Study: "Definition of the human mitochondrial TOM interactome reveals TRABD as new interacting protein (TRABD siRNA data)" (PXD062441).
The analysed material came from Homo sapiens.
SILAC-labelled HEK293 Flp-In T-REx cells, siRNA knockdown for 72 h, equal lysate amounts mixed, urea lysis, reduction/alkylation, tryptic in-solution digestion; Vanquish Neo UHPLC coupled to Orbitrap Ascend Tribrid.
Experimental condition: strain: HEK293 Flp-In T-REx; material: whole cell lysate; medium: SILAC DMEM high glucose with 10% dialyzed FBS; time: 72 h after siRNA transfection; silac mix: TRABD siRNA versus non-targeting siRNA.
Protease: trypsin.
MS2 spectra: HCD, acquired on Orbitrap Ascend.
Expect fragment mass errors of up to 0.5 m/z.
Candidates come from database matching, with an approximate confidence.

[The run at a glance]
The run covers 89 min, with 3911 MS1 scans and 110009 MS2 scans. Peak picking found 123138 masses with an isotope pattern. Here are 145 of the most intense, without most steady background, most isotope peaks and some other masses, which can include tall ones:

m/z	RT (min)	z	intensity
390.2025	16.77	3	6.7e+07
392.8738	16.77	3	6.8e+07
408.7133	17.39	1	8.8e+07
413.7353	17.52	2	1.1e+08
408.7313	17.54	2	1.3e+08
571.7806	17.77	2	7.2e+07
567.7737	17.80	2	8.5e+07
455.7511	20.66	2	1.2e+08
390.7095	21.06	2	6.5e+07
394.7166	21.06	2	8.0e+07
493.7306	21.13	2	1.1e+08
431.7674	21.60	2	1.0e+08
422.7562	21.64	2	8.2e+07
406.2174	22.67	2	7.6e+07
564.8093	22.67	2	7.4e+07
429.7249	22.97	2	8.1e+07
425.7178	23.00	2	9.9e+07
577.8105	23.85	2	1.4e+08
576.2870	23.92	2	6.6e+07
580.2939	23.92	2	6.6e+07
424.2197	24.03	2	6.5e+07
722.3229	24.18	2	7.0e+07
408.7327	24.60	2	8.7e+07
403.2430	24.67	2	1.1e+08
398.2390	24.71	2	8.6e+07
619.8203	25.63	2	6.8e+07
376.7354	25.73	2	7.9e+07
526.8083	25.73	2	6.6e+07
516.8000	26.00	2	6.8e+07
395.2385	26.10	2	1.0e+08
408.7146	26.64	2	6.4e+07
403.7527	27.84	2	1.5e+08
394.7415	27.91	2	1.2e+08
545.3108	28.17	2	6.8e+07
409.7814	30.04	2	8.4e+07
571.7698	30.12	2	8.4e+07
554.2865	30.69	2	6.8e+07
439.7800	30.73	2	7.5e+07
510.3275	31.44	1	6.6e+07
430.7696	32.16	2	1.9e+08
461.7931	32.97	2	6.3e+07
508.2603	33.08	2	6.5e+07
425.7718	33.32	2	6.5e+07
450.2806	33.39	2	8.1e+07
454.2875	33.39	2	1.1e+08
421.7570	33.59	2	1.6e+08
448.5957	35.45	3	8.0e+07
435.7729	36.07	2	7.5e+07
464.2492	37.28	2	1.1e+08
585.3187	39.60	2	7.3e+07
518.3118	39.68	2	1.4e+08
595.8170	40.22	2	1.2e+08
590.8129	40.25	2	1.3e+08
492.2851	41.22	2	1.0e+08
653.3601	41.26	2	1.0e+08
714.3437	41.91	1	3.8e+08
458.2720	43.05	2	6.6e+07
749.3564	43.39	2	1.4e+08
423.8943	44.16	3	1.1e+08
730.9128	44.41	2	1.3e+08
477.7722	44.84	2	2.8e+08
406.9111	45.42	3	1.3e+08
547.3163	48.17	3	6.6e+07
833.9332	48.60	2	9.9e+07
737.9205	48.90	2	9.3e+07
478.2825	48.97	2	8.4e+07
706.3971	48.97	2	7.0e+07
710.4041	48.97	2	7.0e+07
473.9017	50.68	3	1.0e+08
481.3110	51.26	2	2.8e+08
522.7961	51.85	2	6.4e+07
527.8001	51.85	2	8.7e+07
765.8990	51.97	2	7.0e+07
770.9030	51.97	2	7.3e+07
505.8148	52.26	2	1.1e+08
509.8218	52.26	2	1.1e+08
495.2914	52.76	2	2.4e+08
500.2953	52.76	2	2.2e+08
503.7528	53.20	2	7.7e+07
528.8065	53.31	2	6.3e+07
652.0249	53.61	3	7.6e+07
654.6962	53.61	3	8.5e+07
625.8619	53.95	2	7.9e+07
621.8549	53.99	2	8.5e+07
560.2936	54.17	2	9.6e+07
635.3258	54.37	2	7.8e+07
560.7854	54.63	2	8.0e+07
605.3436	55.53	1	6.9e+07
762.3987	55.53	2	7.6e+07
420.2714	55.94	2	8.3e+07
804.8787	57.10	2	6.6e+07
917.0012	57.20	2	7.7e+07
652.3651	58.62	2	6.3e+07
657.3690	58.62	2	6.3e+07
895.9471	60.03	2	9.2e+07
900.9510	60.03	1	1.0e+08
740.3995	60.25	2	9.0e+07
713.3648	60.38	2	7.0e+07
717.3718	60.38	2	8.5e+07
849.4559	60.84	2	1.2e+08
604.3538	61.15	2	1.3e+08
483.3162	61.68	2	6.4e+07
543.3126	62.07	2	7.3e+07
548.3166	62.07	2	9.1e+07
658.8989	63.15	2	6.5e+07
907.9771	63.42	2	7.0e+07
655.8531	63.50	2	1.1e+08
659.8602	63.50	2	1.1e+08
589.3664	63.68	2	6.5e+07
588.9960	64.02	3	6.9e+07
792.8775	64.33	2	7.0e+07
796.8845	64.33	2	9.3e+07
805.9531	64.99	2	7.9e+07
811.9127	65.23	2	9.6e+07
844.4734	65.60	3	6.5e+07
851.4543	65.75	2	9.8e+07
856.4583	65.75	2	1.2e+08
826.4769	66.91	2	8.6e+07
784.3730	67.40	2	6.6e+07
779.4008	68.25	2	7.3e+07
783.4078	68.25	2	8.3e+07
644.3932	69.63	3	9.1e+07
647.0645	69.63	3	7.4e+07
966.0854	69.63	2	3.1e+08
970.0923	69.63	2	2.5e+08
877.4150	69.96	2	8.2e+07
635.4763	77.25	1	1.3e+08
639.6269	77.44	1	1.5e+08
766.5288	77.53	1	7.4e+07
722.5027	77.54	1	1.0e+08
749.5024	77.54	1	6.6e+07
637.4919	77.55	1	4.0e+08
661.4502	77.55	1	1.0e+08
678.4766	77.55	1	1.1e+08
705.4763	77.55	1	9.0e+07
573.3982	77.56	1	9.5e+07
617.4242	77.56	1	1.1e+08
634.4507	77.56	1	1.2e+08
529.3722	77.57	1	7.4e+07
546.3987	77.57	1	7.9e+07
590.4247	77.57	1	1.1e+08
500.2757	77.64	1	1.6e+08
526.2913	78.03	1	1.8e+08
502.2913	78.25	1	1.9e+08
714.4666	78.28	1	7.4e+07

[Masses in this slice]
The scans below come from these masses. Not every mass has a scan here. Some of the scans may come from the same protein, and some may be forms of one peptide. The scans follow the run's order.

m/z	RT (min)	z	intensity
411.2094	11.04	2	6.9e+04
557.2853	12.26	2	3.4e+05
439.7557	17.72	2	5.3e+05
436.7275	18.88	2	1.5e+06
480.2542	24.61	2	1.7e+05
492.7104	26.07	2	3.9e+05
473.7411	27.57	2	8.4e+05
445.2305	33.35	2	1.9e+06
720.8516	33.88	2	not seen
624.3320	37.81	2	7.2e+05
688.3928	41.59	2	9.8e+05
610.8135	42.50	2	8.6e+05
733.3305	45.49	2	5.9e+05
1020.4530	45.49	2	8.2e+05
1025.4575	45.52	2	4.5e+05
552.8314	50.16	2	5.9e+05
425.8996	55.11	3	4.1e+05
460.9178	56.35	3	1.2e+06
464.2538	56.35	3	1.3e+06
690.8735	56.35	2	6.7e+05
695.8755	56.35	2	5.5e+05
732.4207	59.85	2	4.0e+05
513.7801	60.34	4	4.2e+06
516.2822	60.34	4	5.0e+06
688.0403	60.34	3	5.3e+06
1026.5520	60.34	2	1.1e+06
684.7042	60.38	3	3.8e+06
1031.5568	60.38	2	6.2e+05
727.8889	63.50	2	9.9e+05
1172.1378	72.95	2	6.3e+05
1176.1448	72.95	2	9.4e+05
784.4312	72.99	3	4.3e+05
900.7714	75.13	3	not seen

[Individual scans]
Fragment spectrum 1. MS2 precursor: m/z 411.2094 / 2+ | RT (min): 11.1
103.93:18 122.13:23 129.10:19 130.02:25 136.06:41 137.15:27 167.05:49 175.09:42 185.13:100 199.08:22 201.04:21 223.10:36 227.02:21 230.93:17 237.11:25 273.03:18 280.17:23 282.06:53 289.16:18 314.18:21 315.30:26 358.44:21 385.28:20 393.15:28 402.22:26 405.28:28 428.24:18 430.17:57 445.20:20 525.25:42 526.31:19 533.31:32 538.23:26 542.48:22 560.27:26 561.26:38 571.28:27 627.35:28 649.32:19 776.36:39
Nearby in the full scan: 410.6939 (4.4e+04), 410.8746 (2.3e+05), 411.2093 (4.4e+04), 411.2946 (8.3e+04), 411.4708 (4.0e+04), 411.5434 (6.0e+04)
Peak labels: -
Potential peptides: none found

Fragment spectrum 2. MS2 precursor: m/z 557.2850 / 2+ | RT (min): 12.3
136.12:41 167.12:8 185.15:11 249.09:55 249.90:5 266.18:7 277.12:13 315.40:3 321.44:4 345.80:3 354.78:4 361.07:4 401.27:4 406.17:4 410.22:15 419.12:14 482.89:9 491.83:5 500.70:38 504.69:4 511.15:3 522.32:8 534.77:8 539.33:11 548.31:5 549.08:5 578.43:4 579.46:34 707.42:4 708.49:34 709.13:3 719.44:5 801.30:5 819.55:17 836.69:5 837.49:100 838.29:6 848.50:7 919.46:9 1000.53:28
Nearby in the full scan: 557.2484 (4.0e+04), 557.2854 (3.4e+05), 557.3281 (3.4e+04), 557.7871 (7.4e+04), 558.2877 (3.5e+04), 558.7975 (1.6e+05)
Peak labels: y7 at 837.49, a2 at 249.09, immonium Y at 136.12, y8++ at 500.70, y6 at 708.49, y5 at 579.46, y8 at 1000.53, y7-H2O at 819.55, y7-H2O++ at 410.22, y7++ at 419.12, b2 at 277.12, y1 at 185.15, y4 at 522.32, y1-H2O at 167.12, parent-H2O++ at 548.31, y6++ at 354.78, b3 at 406.17, y2 at 321.44
Potential peptides:
- LYEEGSNK(+8)R(+10) - 99%

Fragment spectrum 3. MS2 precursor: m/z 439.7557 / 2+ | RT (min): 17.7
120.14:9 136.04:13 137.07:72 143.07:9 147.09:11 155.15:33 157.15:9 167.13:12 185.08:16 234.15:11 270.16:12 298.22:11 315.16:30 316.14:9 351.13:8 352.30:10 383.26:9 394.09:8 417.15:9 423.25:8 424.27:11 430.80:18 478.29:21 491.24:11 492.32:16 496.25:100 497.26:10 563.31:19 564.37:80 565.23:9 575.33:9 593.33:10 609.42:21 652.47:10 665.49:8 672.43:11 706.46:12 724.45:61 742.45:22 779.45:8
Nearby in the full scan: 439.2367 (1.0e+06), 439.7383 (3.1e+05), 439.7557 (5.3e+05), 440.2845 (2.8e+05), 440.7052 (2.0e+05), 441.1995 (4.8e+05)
Peak labels: b4 at 496.25, y1-H2O at 137.07, b6 at 724.45, y1 at 155.15, b4-H2O at 478.29, b5 at 609.42, parent-H2O++ at 430.80, y2 at 270.16, b6-H2O at 706.46, b4 iso1 at 497.26, y3 at 383.26
Potential peptides:
- R(+10)LTDLDK(+8) - 98%

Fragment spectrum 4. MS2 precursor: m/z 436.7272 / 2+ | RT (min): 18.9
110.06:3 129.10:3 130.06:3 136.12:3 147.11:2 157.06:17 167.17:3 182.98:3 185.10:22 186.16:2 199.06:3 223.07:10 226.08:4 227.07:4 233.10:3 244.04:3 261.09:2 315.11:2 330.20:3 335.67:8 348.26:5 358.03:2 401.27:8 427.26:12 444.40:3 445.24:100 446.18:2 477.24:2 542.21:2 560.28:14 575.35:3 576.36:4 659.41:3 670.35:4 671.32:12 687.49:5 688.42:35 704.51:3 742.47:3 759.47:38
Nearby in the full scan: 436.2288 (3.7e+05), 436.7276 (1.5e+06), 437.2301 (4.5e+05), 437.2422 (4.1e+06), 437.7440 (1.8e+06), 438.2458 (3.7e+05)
Peak labels: y3 at 445.24, y6 at 759.47, y5 at 688.42, y1 or b2 at 185.10, a2 at 157.06, y4 at 560.28, y3-H2O at 427.26, b6-NH3 or y5-NH3 at 671.32, y2 at 348.26, y6-NH3 at 742.47, immonium Y at 136.12, y2-H2O at 330.20, y3 iso1 at 446.18, y4-H2O at 542.21
Potential peptides:
- LAQDPYR(+10) - 99%

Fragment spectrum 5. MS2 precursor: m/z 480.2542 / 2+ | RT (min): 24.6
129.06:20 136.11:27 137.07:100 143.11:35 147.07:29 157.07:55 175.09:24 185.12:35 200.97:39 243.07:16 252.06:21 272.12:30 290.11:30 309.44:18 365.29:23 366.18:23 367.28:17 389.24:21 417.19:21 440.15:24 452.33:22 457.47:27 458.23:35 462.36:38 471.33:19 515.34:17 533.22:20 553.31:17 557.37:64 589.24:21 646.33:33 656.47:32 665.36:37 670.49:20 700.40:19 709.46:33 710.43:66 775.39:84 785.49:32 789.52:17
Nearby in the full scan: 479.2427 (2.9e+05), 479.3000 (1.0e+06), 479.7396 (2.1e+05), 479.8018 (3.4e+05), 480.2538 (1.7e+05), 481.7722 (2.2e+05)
Peak labels: b8 at 775.39, y5 at 557.37, b2-H2O at 157.07, y1 at 185.12, y4 at 458.23, y7 at 785.49, b3 at 290.11, b3-H2O at 272.12, a2 at 147.07, b2 at 175.09, b6 at 589.24, y6 at 670.49, parent-H2O++ at 471.33
Potential peptides:
- SSDIVSSVR(+10) - 99%

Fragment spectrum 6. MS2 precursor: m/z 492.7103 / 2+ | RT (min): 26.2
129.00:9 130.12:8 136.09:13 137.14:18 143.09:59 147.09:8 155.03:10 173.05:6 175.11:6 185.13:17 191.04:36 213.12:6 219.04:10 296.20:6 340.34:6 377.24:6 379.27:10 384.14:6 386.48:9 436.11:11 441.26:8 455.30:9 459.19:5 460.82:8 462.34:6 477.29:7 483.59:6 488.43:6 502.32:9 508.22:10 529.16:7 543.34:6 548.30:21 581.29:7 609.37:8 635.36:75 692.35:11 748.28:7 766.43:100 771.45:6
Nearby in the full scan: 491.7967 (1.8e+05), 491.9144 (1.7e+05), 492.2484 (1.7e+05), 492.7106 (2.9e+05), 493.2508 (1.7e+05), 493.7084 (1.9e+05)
Peak labels: y6 at 766.43, y5 at 635.36, a2 at 191.04, y4 at 548.30, y1 at 185.13, immonium Y at 136.09, b2 at 219.04, b5 at 508.22, y6-H2O at 748.28, y3 at 477.29, y2-H2O at 296.20, y3-H2O at 459.19
Potential peptides:
- SMMSAYER(+10) - 99%

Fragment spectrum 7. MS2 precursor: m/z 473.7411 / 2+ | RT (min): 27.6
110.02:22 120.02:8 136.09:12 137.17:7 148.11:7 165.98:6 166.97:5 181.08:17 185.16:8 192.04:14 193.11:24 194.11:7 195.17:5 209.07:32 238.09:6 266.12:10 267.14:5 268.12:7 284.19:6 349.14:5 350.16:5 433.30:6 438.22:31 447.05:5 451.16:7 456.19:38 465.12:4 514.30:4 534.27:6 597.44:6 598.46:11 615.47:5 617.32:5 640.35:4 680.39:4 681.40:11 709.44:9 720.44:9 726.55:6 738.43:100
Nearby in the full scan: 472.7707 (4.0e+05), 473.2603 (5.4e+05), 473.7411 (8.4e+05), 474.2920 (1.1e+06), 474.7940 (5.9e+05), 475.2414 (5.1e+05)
Peak labels: y6 at 738.43, b2 at 209.07, y7++ at 438.22, immonium H at 110.02, a2 at 181.08, y5 at 681.40, b3 at 266.12, y6-H2O at 720.44, immonium F at 120.02, y1 at 185.16, a3 at 238.09, y4 at 534.27, y3 at 433.30, b5 at 514.30
Potential peptides:
- AHGFTFTR(+10) - 99%

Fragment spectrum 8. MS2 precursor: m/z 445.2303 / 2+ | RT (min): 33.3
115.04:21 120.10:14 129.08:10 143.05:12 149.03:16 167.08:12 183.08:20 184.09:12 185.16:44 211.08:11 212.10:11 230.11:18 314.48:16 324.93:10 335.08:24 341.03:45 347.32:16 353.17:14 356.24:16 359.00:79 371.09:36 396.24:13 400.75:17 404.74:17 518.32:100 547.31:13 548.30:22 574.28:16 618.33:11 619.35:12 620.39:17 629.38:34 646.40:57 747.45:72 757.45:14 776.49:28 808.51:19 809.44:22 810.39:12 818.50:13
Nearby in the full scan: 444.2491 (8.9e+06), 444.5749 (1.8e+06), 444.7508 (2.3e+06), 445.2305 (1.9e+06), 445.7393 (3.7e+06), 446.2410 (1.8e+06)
Peak labels: y3 at 518.32, y5 at 747.45, y4 at 646.40, y1 at 185.16, y2 at 371.09, y4-NH3 at 629.38, a2 at 115.04, y2-H2O at 353.17, immonium F at 120.10, y6 at 818.50, b2 at 143.05, y1-H2O at 167.08
Potential peptides:
- AATQFWR(+10) - 99%

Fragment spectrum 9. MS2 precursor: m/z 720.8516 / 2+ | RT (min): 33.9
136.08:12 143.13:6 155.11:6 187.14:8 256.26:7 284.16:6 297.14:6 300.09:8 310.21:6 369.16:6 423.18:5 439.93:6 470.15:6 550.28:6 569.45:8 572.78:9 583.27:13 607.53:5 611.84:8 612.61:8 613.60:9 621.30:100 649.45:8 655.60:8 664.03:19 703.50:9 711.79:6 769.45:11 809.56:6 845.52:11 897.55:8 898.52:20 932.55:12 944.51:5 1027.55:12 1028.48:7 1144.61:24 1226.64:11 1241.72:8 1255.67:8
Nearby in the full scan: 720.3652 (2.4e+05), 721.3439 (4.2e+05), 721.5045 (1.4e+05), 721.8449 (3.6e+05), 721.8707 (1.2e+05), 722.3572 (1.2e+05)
Peak labels: y11++ at 621.30, y10 at 1144.61, immonium Y at 136.08, y8 at 932.55, y7 at 845.52, y10++ at 572.78, y2 at 300.09, y11 at 1241.72, y5 at 649.45, y4 at 550.28, y3-H2O at 369.16, b4 at 297.14
Potential peptides:
- GAAPPDSPVVYSDR(+10) - 99%

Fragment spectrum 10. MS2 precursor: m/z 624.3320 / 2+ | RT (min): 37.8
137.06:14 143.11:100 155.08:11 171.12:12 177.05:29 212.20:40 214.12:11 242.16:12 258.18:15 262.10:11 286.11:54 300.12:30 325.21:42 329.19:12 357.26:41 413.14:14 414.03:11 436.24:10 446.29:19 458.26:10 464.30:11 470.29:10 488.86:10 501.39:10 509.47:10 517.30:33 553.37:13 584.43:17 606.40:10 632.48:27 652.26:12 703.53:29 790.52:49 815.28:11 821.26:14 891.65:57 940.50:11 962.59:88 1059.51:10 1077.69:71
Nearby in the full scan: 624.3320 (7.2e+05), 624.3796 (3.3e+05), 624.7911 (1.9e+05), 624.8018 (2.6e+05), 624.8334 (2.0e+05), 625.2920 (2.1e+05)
Peak labels: a1 at 143.11, y10 at 962.59, y11 at 1077.69, y9 at 891.65, b2 at 286.11, y8 at 790.52, b3 at 357.26, a5 at 517.30, y7 or b7 at 703.53, y6 at 632.48, y4 at 446.29, a2 at 258.18, a3 at 329.19, b1 at 171.12, y2 at 262.10, b4 at 458.26
Potential peptides:
- (cam)-IDATSASVLASR - 90%

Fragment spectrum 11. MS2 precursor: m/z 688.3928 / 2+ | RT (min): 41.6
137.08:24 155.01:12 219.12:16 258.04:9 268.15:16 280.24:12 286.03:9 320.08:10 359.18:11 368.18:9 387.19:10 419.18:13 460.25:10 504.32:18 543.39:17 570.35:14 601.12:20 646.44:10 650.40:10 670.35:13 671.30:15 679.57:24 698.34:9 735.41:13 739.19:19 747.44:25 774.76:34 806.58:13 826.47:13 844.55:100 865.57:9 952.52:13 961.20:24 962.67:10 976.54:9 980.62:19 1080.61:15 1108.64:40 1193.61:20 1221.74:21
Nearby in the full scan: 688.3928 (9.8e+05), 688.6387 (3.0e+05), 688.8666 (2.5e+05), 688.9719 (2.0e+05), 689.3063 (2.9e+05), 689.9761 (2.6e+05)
Peak labels: b10 at 1108.64, y1-H2O at 137.08, parent-H2O++ at 679.57, b11 at 1221.74, b9 at 980.62, y2 at 268.15, a10 at 1080.61, y5 at 570.35, b6 at 735.41, b7 at 806.58, b2 at 280.24, b5-H2O at 646.44, a8 at 865.57
Potential peptides:
- R(+10)IPWTAASSQLK(+8) - 99%

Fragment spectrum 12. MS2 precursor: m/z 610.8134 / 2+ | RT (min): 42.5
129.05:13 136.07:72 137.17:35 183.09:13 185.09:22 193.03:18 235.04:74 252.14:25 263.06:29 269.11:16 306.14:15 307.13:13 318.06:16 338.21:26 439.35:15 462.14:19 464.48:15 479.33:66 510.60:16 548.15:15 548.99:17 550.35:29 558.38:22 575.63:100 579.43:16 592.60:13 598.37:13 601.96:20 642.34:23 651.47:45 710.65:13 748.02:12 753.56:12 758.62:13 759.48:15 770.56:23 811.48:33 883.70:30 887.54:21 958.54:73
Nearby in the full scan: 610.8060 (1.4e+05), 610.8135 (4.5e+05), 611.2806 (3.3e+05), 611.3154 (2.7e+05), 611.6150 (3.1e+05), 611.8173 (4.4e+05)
Peak labels: a2 at 235.04, y8 at 958.54, y4 at 479.33, y6 at 651.47, y7 at 811.48, b2 at 263.06, y5 at 550.35, y2-NH3 at 252.14, parent-H2O++ at 601.96, y2 at 269.11
Potential peptides:
- YVFC(cam)TAPINK(+8) - 99%

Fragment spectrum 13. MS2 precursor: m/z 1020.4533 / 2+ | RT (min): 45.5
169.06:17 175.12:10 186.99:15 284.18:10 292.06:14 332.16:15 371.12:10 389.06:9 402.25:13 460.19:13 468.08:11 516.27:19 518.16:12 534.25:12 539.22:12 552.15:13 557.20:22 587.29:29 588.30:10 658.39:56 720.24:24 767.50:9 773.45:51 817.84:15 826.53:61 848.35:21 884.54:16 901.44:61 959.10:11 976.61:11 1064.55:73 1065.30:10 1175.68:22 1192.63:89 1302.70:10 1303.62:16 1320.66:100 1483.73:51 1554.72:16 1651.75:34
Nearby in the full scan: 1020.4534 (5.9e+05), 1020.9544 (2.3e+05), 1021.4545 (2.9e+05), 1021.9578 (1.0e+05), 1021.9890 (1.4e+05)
Peak labels: y11 at 1320.66, y10 at 1192.63, y9 at 1064.55, y8 at 901.44, y14++ at 826.53, y6 at 658.39, y12 at 1483.73, y7 at 773.45, y14 at 1651.75, y5 at 587.29, b7 at 720.24, b6 at 557.20, b8 at 848.35, y4 at 516.27, b2-H2O at 169.06, y13 at 1554.72, y11-NH3 at 1303.62, b2 at 186.99, y3 at 402.25, b6-H2O at 539.22, b5-H2O at 468.08, y1 at 175.12, b4-H2O at 371.12, y11-H2O at 1302.70, y5 iso1 at 588.30, b4 at 389.06
Potential peptides:
- GESDPAYQQYQDAANNLR - 99%

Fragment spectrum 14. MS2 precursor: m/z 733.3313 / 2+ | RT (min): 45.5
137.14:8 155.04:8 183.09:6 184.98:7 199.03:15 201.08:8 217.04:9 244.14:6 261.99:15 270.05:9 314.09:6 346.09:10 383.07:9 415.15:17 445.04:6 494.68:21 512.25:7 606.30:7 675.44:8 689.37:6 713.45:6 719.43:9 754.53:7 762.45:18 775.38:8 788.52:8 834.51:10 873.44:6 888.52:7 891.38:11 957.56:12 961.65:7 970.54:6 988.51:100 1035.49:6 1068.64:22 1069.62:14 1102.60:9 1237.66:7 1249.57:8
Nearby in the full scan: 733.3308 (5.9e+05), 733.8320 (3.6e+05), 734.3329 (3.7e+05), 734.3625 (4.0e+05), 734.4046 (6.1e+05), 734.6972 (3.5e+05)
Peak labels: y8 at 988.51, y8++ at 494.68, y6 at 762.45, b2-H2O at 199.03, y7 at 891.38, b3-H2O at 346.09, y9 at 1102.60, y3 at 383.07, y2 at 270.05, b2 at 217.04, y1 at 155.04, y5 at 675.44, y10 at 1249.57, y1-H2O at 137.14, y4 at 512.25, y7-H2O at 873.44, y8-H2O at 970.54
Potential peptides:
- ESFNPESYELDK(+8) - 99%

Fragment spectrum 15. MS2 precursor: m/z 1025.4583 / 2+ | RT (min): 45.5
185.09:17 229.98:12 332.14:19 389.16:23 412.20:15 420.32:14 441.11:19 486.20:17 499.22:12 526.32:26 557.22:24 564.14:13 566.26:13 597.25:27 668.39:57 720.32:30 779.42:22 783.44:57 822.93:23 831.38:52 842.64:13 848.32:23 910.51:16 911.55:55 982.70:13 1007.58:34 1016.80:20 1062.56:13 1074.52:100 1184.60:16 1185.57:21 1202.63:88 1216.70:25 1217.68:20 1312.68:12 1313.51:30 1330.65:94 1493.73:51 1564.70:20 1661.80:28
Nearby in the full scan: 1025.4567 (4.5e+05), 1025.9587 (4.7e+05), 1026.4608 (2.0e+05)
Against scan 13, the neutral mass is about 10.01 Da heavier. Shared peaks include that scan's b4, b6, b7 and b8. Moved by the same mass: that scan's y1 to 185.09, y3 to 412.20, y4 to 526.32, y5 to 597.25, y6 to 668.39.
Peak labels: y9 at 1074.52, y11 at 1330.65, y10 at 1202.63, y7 at 783.44, y6 at 668.39, y8 at 911.55, y14++ or b8-NH3 at 831.38, y12 at 1493.73, b7 at 720.32, y14 at 1661.80, y5 at 597.25, y4 at 526.32, b6 at 557.22, b8 at 848.32, b4 at 389.16, y10-NH3 at 1185.57, y13 at 1564.70, parent-H2O++ at 1016.80, y1 at 185.09, b5 at 486.20, y10-H2O at 1184.60, y3 at 412.20, y11-H2O at 1312.68
Potential peptides:
- GESDPAYQQYQDAANNLR(+10) - 99%

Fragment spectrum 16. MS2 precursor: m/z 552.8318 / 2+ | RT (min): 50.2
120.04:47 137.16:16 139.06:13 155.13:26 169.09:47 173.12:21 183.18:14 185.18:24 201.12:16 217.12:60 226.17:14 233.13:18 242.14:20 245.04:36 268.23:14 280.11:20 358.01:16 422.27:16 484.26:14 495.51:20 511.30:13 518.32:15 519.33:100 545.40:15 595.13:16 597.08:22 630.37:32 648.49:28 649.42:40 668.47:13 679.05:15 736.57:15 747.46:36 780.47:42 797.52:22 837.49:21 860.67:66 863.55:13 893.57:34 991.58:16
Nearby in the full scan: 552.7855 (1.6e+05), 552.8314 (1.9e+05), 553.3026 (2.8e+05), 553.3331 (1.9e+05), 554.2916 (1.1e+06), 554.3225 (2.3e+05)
Peak labels: y5 at 519.33, y8 at 860.67, a2 at 217.12, b7 at 780.47, b2 at 245.04, y7 at 747.46, y6 at 648.49, y1 at 155.13, y9 at 991.58, y1-H2O at 137.16, y4 at 422.27, y2 at 226.17
Potential peptides:
- IMLVEPPVAK(+8) - 99%

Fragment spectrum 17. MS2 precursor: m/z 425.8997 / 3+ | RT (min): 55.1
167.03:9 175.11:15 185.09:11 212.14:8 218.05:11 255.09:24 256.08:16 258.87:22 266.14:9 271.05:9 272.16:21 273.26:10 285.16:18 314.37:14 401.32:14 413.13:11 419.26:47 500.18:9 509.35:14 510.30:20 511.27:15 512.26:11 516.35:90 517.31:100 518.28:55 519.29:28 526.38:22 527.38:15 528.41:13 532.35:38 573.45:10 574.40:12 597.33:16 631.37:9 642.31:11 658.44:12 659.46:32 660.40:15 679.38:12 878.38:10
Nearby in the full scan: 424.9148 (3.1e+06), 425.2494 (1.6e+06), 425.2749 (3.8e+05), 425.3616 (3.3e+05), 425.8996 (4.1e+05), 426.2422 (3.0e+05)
Peak labels: y3 at 419.26, y4 at 532.35, b4 at 526.38, b5 at 597.33, y5 at 679.38, y1 at 185.09, y7 at 878.38
Potential peptides:
- LFHQAFISFR(+10) - 99%

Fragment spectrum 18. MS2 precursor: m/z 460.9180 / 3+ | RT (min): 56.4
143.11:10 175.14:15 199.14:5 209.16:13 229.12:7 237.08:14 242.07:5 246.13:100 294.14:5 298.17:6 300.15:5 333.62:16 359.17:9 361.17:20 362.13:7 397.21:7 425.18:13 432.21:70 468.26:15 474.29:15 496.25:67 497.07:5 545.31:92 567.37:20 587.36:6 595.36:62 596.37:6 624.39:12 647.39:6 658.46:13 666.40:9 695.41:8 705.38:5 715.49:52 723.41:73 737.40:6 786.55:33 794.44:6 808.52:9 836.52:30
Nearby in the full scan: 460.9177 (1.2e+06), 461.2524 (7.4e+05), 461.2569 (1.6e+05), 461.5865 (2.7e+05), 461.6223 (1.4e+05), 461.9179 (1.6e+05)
Peak labels: y2 at 246.13, y5 at 545.31, b8 at 723.41, y4 at 432.21, b5 at 496.25, b6 at 595.36, y7 at 715.49, y8 at 786.55, b9 at 836.52, y3 at 361.17, a6 at 567.37, b7++ at 333.62, y1 at 175.14, a5 at 468.26, b2 at 237.08, b4 at 425.18, a2 at 209.16, y6 at 658.46, b7 at 666.40, a9 at 808.52, a8 at 695.41, y2-NH3 at 229.12, a4 at 397.21, b6 iso1 at 596.37, b6++ at 298.17, b5 iso1 at 497.07, b3 at 294.14, b8-H2O at 705.38
Potential peptides:
- HVGMAVAGLLADAR - 99%

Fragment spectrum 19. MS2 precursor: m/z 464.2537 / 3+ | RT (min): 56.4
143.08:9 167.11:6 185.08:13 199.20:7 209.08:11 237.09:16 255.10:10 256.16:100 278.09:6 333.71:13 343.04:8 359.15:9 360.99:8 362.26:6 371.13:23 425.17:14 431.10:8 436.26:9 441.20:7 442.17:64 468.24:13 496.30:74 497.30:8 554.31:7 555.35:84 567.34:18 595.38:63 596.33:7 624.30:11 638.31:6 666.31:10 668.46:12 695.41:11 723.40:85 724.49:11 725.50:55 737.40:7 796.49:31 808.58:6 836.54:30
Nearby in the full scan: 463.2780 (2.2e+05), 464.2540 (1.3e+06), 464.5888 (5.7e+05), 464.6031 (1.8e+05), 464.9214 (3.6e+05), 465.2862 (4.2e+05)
Against scan 18, this peptide measures about 10.01 Da heavier. The peaks in common include scan 18's b2, b4, b5, b6, b7, b7++, b8 and b9. Moved by the same mass: scan 18's y1 to 185.08, y2 to 256.16, y3 to 371.13, y4 to 442.17, y5 to 555.35.
Peak labels: y2 at 256.16, b8 at 723.40, y5 at 555.35, b5 at 496.30, y4 at 442.17, b6 at 595.38, y7 at 725.50, y8 at 796.49, b9 at 836.54, y3 at 371.13, a6 at 567.34, b2 at 237.09, b4 at 425.17, a5 at 468.24, b7++ at 333.71, y1 at 185.08, y6 at 668.46, a2 at 209.08, b8 iso1 at 724.49, b7 at 666.31, b5 iso1 at 497.30, b6 iso1 at 596.33, y5++ at 278.09, y1-H2O at 167.11, b8++ at 362.26
Potential peptides:
- HVGMAVAGLLADAR(+10) - 99%

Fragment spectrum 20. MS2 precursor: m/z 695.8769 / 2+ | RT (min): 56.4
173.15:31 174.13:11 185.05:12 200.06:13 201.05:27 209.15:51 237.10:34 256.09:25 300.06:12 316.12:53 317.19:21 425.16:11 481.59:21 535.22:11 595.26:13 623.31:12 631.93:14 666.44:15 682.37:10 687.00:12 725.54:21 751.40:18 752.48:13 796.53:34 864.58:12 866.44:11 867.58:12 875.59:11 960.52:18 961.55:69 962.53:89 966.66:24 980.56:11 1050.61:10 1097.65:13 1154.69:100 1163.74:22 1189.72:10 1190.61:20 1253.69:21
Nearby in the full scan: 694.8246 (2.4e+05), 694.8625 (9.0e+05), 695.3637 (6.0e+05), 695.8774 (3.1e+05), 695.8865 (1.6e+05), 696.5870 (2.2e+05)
The same neutral mass as scan 19, in a different charge state and at about the same time. Recurring here: that scan's b2, b4, b6, b7, y1, y2, y7 and y8.
Peak labels: y12 at 1154.69, a2 at 209.15, b2 at 237.10, y8 at 796.53, y2 at 256.09, y10 at 966.66, y7 at 725.54, y13 at 1253.69, b7 at 666.44, y11 at 1097.65, b6 at 595.26, y1 at 185.05, parent-H2O++ at 687.00, b4 at 425.16
Potential peptides:
- HVGMAVAGLLADAR(+10) - 99%

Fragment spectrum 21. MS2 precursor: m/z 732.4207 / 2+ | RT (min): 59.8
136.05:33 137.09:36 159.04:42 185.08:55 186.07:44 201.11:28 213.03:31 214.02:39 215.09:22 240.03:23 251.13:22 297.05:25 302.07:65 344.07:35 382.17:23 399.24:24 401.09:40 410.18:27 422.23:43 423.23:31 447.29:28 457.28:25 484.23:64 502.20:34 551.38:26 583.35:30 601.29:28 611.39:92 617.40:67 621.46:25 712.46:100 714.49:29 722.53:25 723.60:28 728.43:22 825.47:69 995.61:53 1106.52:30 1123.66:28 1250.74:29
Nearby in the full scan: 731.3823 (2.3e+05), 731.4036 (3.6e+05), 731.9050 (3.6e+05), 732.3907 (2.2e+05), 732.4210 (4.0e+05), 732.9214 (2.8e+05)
Peak labels: y6 at 712.46, y5 at 611.39, y7 at 825.47, a2 at 185.08, y9 at 995.61, y1-H2O at 137.09, parent-H2O++ at 723.60, y10 at 1123.66, b6-H2O at 621.46, y3 at 399.24, y3-NH3 at 382.17, y2-NH3 at 251.13
Potential peptides:
- LVQQGLLTPDMLK(+8) - 99%

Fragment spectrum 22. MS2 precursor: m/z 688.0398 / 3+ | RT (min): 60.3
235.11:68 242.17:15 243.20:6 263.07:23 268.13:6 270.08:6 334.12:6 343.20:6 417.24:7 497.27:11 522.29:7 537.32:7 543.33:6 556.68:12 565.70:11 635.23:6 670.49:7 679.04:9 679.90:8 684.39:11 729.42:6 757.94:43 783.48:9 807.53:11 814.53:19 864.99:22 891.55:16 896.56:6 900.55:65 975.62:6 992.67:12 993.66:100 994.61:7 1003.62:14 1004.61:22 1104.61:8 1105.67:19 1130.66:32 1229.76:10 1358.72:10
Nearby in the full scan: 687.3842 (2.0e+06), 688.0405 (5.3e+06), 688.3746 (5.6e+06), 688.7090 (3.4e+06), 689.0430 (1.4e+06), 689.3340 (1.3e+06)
Peak labels: y8 at 993.66, a2 at 235.11, y16++ at 900.55, y13++ at 757.94, y9 at 1130.66, b2 at 263.07, y15++ at 864.99, y14++ at 814.53, y16-H2O++ at 891.55, y8++ at 497.27, y5 at 684.39, y9++ at 565.70, y11 at 1358.72, y10 at 1229.76, y6 at 783.48, y4 at 537.32, y8 iso1 at 994.61, y14+++ at 543.33, y7 at 896.56, y12++ at 729.42, y8-H2O at 975.62, b3 at 334.12
Potential peptides:
- YVATLGVEVHPLVFHTNR(+10) - 99%

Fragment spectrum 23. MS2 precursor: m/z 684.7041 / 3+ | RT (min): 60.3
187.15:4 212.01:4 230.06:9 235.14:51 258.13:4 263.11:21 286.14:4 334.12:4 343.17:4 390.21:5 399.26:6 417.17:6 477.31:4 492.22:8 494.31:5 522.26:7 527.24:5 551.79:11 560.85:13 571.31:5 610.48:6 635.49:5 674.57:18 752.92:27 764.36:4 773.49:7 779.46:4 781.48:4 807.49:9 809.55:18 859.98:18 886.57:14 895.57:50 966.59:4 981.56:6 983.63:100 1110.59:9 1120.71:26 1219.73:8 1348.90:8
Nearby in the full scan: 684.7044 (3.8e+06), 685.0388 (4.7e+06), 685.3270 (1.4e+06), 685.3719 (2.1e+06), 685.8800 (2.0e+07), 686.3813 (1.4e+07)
Relative to scan 22, this peptide measures about 10.01 Da lighter. The peaks in common include that scan's b2 and b3. Moved by the same mass: that scan's y4 to 527.24, y6 to 773.49, y7 to 886.57, y8 to 983.63, y9 to 1120.71.
Peak labels: y8 at 983.63, a2 at 235.14, y16++ at 895.57, y13++ at 752.92, y9 at 1120.71, b2 at 263.11, y14++ at 809.55, y15++ at 859.98, y7 at 886.57, y9++ at 560.85, y9-H2O++ at 551.79, y11 at 1348.90, y10 at 1219.73, y6 at 773.49, y10++ at 610.48, y4 at 527.24, y3 at 390.21, y8-NH3 at 966.59, b3 at 334.12
Potential peptides:
- YVATLGVEVHPLVFHTNR - 99%

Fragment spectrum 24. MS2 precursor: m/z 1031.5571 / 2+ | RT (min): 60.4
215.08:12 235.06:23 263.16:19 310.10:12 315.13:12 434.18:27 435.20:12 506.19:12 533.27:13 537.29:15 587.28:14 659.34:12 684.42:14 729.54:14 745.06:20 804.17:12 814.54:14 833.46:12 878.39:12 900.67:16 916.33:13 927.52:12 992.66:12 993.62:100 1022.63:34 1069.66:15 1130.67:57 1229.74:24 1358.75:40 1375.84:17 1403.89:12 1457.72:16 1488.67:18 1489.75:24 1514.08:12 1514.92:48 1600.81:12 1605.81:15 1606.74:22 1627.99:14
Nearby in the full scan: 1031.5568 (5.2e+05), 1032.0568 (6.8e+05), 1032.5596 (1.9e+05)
The same neutral mass as scan 22, in a different charge state and at about the same time. The peaks in common include scan 22's y5, y8, y9, y10, y11, y12++, y14++ and y16++.
Peak labels: y8 at 993.62, y9 at 1130.67, y13 at 1514.92, y11 at 1358.75, parent-H2O++ at 1022.63, y10 at 1229.74, a2 at 235.06, b2 at 263.16, y16++ at 900.67, y12 at 1457.72, b10 at 1069.66, y4 at 537.29, b6-H2O at 587.28, y14 at 1627.99, y5 at 684.42, y12++ at 729.54, y14++ at 814.54, b8 at 833.46
Potential peptides:
- YVATLGVEVHPLVFHTNR(+10) - 99%

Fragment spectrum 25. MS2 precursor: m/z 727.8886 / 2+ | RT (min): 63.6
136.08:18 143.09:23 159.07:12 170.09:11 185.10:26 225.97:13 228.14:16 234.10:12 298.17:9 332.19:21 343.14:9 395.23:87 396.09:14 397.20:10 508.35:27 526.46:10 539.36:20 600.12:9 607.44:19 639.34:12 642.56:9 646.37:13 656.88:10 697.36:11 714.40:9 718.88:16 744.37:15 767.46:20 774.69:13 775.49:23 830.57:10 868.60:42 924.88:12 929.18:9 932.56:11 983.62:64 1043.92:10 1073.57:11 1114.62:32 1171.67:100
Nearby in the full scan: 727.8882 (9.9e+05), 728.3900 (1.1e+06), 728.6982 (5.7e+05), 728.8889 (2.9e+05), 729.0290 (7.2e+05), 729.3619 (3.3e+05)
Peak labels: y10 at 1171.67, y3 at 395.23, y8 at 983.62, y7 at 868.60, y9 at 1114.62, y4 at 508.35, y1 at 185.10, a2 at 143.09, y6 at 767.46, y5 at 607.44, parent-H2O++ at 718.88, y3 iso1 at 396.09, y2 at 298.17
Potential peptides:
- LGIGMDTC(cam)VIPLR(+10) - 99%

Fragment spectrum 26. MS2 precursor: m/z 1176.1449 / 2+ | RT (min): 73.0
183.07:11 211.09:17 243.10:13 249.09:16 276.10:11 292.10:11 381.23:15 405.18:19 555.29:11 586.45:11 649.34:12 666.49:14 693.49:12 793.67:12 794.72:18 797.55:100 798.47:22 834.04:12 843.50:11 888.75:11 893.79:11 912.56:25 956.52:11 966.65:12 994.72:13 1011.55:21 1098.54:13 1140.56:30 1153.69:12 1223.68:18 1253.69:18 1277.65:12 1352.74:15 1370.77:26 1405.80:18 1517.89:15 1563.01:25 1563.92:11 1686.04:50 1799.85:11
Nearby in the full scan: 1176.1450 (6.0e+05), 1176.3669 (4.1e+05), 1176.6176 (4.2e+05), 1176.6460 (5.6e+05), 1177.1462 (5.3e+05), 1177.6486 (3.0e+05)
Peak labels: y15 at 1686.04, y12 at 1370.77, b3 at 405.18, y11 at 1223.68, y7 at 794.72, a2 at 249.09, y3 at 381.23, y13 at 1517.89, y12-H2O at 1352.74, b5 at 666.49, y9 at 994.72, b5-NH3 at 649.34, y6 at 693.49, y15++ at 843.50, y16 at 1799.85, y8 at 893.79
Potential peptides:
- LYQFNPAFFQTTVTAQILLK(+8) - 99%

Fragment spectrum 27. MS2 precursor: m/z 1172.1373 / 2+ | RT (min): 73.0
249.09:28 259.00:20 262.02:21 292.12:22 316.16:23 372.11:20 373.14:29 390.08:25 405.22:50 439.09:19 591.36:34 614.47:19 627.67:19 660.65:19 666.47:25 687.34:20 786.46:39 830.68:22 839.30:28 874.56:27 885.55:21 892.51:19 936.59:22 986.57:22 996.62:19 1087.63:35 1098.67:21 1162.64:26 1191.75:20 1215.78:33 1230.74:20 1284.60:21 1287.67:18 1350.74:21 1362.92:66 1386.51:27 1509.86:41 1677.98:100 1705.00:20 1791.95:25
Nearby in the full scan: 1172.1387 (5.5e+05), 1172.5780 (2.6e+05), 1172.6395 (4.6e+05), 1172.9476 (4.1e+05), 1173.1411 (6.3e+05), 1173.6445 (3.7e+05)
Compared with scan 26, the neutral mass is about 8.02 Da lighter. Recurring here: scan 26's b3 and b5. Shifted by that mass: that scan's y3 to 373.14, y7 to 786.46, y8 to 885.55, y9 to 986.57, y11 to 1215.78.
Peak labels: y15 at 1677.98, y12 at 1362.92, b3 at 405.22, y13 at 1509.86, y7 at 786.46, y10 at 1087.63, y11 at 1215.78, y3 at 373.14, a2 at 249.09, y16 at 1791.95, b5 at 666.47, y9 at 986.57, y15-H2O++ at 830.68, y8 at 885.55, b2-H2O at 259.00, y5 at 614.47
Potential peptides:
- LYQFNPAFFQTTVTAQILLK - 99%

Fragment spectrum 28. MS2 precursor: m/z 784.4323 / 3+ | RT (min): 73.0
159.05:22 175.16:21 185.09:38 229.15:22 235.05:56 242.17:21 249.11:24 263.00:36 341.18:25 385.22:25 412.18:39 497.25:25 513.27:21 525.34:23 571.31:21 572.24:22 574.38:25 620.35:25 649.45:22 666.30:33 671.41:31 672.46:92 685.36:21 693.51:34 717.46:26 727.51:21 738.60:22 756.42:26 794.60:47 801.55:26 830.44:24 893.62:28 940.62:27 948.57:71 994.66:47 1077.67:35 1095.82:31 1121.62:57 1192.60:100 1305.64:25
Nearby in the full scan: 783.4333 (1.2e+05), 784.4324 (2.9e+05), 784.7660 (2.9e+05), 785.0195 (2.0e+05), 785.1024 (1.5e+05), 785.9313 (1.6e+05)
The same neutral mass as scan 26, at another charge and at about the same time. The peaks in common include that scan's b5, y6, y7, y8 and y9.
Peak labels: y9 at 994.66, y7 at 794.60, y6 at 693.51, b5 at 666.30, y10 at 1095.82, y8 at 893.62, a2 at 249.11
Potential peptides:
- LYQFNPAFFQTTVTAQILLK(+8) - 90%

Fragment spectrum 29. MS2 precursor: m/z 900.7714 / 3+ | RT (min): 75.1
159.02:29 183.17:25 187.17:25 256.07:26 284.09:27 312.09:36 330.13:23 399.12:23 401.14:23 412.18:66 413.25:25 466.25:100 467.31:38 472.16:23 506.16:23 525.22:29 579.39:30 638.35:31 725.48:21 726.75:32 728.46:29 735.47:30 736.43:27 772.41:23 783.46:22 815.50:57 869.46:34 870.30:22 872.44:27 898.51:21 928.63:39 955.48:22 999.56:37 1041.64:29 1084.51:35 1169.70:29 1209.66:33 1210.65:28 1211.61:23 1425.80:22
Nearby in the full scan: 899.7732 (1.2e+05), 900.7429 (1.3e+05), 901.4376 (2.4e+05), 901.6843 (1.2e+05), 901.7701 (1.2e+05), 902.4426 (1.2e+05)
Peak labels: b3-H2O at 312.09, y9 at 1084.51, b12++ at 638.35, a9 at 872.44, y2 at 256.07, b4 at 401.14, b5 at 472.16, b3 at 330.13, y6 or b8-H2O at 783.46, y12 at 1425.80, y8 at 955.48, y7 at 898.51
Potential peptides:
- DTLAAISEVLYVDLLEGDTEC(cam)HAR(+10) - 90%

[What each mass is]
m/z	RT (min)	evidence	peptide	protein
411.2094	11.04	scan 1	unknown	-
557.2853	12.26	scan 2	LYEEGSNK(+8)R(+10)	PSMA3
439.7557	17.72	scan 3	R(+10)LTDLDK(+8)	SON
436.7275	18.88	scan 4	LAQDPYR(+10)	SON
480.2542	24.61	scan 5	SSDIVSSVR(+10)	GAPVD1
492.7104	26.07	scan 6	SMMSAYER(+10)	SON
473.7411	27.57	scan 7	AHGFTFTR(+10)	PDHA1
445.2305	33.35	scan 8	AATQFWR(+10)	PDIA4
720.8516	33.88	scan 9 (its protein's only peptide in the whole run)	GAAPPDSPVVYSDR(+10)	LMCD1 (rests on one peptide)
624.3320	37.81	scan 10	(cam)-IDATSASVLASR	PDIA4
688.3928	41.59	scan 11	R(+10)IPWTAASSQLK(+8)	SLIRP
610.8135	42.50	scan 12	YVFC(cam)TAPINK(+8)	SUPV3L1
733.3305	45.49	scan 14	ESFNPESYELDK(+8)	SEPHS1
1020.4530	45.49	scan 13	GESDPAYQQYQDAANNLR	PDIA4
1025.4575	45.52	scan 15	GESDPAYQQYQDAANNLR(+10)	PDIA4
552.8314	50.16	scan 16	IMLVEPPVAK(+8)	SON
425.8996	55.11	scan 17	LFHQAFISFR(+10)	SUPV3L1
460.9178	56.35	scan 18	HVGMAVAGLLADAR	PSMA3
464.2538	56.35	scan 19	HVGMAVAGLLADAR(+10)	PSMA3
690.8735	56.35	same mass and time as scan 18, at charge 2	HVGMAVAGLLADAR	PSMA3
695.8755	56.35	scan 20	HVGMAVAGLLADAR(+10)	PSMA3
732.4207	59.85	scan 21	LVQQGLLTPDMLK(+8)	SUPV3L1
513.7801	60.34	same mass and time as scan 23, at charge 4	YVATLGVEVHPLVFHTNR	RAN
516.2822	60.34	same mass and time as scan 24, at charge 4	YVATLGVEVHPLVFHTNR(+10)	RAN
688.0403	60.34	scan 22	YVATLGVEVHPLVFHTNR(+10)	RAN
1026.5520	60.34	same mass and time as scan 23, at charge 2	YVATLGVEVHPLVFHTNR	RAN
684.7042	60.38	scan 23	YVATLGVEVHPLVFHTNR	RAN
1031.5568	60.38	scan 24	YVATLGVEVHPLVFHTNR(+10)	RAN
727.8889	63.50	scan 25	LGIGMDTC(cam)VIPLR(+10)	SEPHS1
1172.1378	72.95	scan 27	LYQFNPAFFQTTVTAQILLK	EIF3K
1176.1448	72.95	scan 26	LYQFNPAFFQTTVTAQILLK(+8)	EIF3K
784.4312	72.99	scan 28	LYQFNPAFFQTTVTAQILLK(+8)	EIF3K
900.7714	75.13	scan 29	DTLAAISEVLYVDLLEGDTEC(cam)HAR(+10)	LARP7

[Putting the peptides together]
- Scans 2, 18, 19 and 20: 2 peptides of Proteasome subunit alpha type-3 (PSMA3, P25788). These scans cover residues 58-66 and 73-86 of its 255 residues.
- Scans 3, 4, 6 and 16: 4 peptides of Protein SON (SON, P18583). These scans cover residues 289-298, 916-922, 1032-1039 and 2049-2055 of its 2426 residues.
- Scans 8, 10, 13 and 15: 3 peptides of Protein disulfide-isomerase A4 (PDIA4, P13667). These scans cover residues 120-131, 314-331 and 429-435 of its 645 residues.
- Scans 12, 17 and 21: 3 peptides of ATP-dependent RNA helicase SUPV3L1, mitochondrial (SUPV3L1, Q8IYB8). These scans cover residues 119-128, 572-581 and 737-749 of its 786 residues.
- Scans 14 and 25: 2 peptides of Selenide, water dikinase 1 (SEPHS1, P49903). These scans cover residues 5-16 and 64-76 of its 392 residues.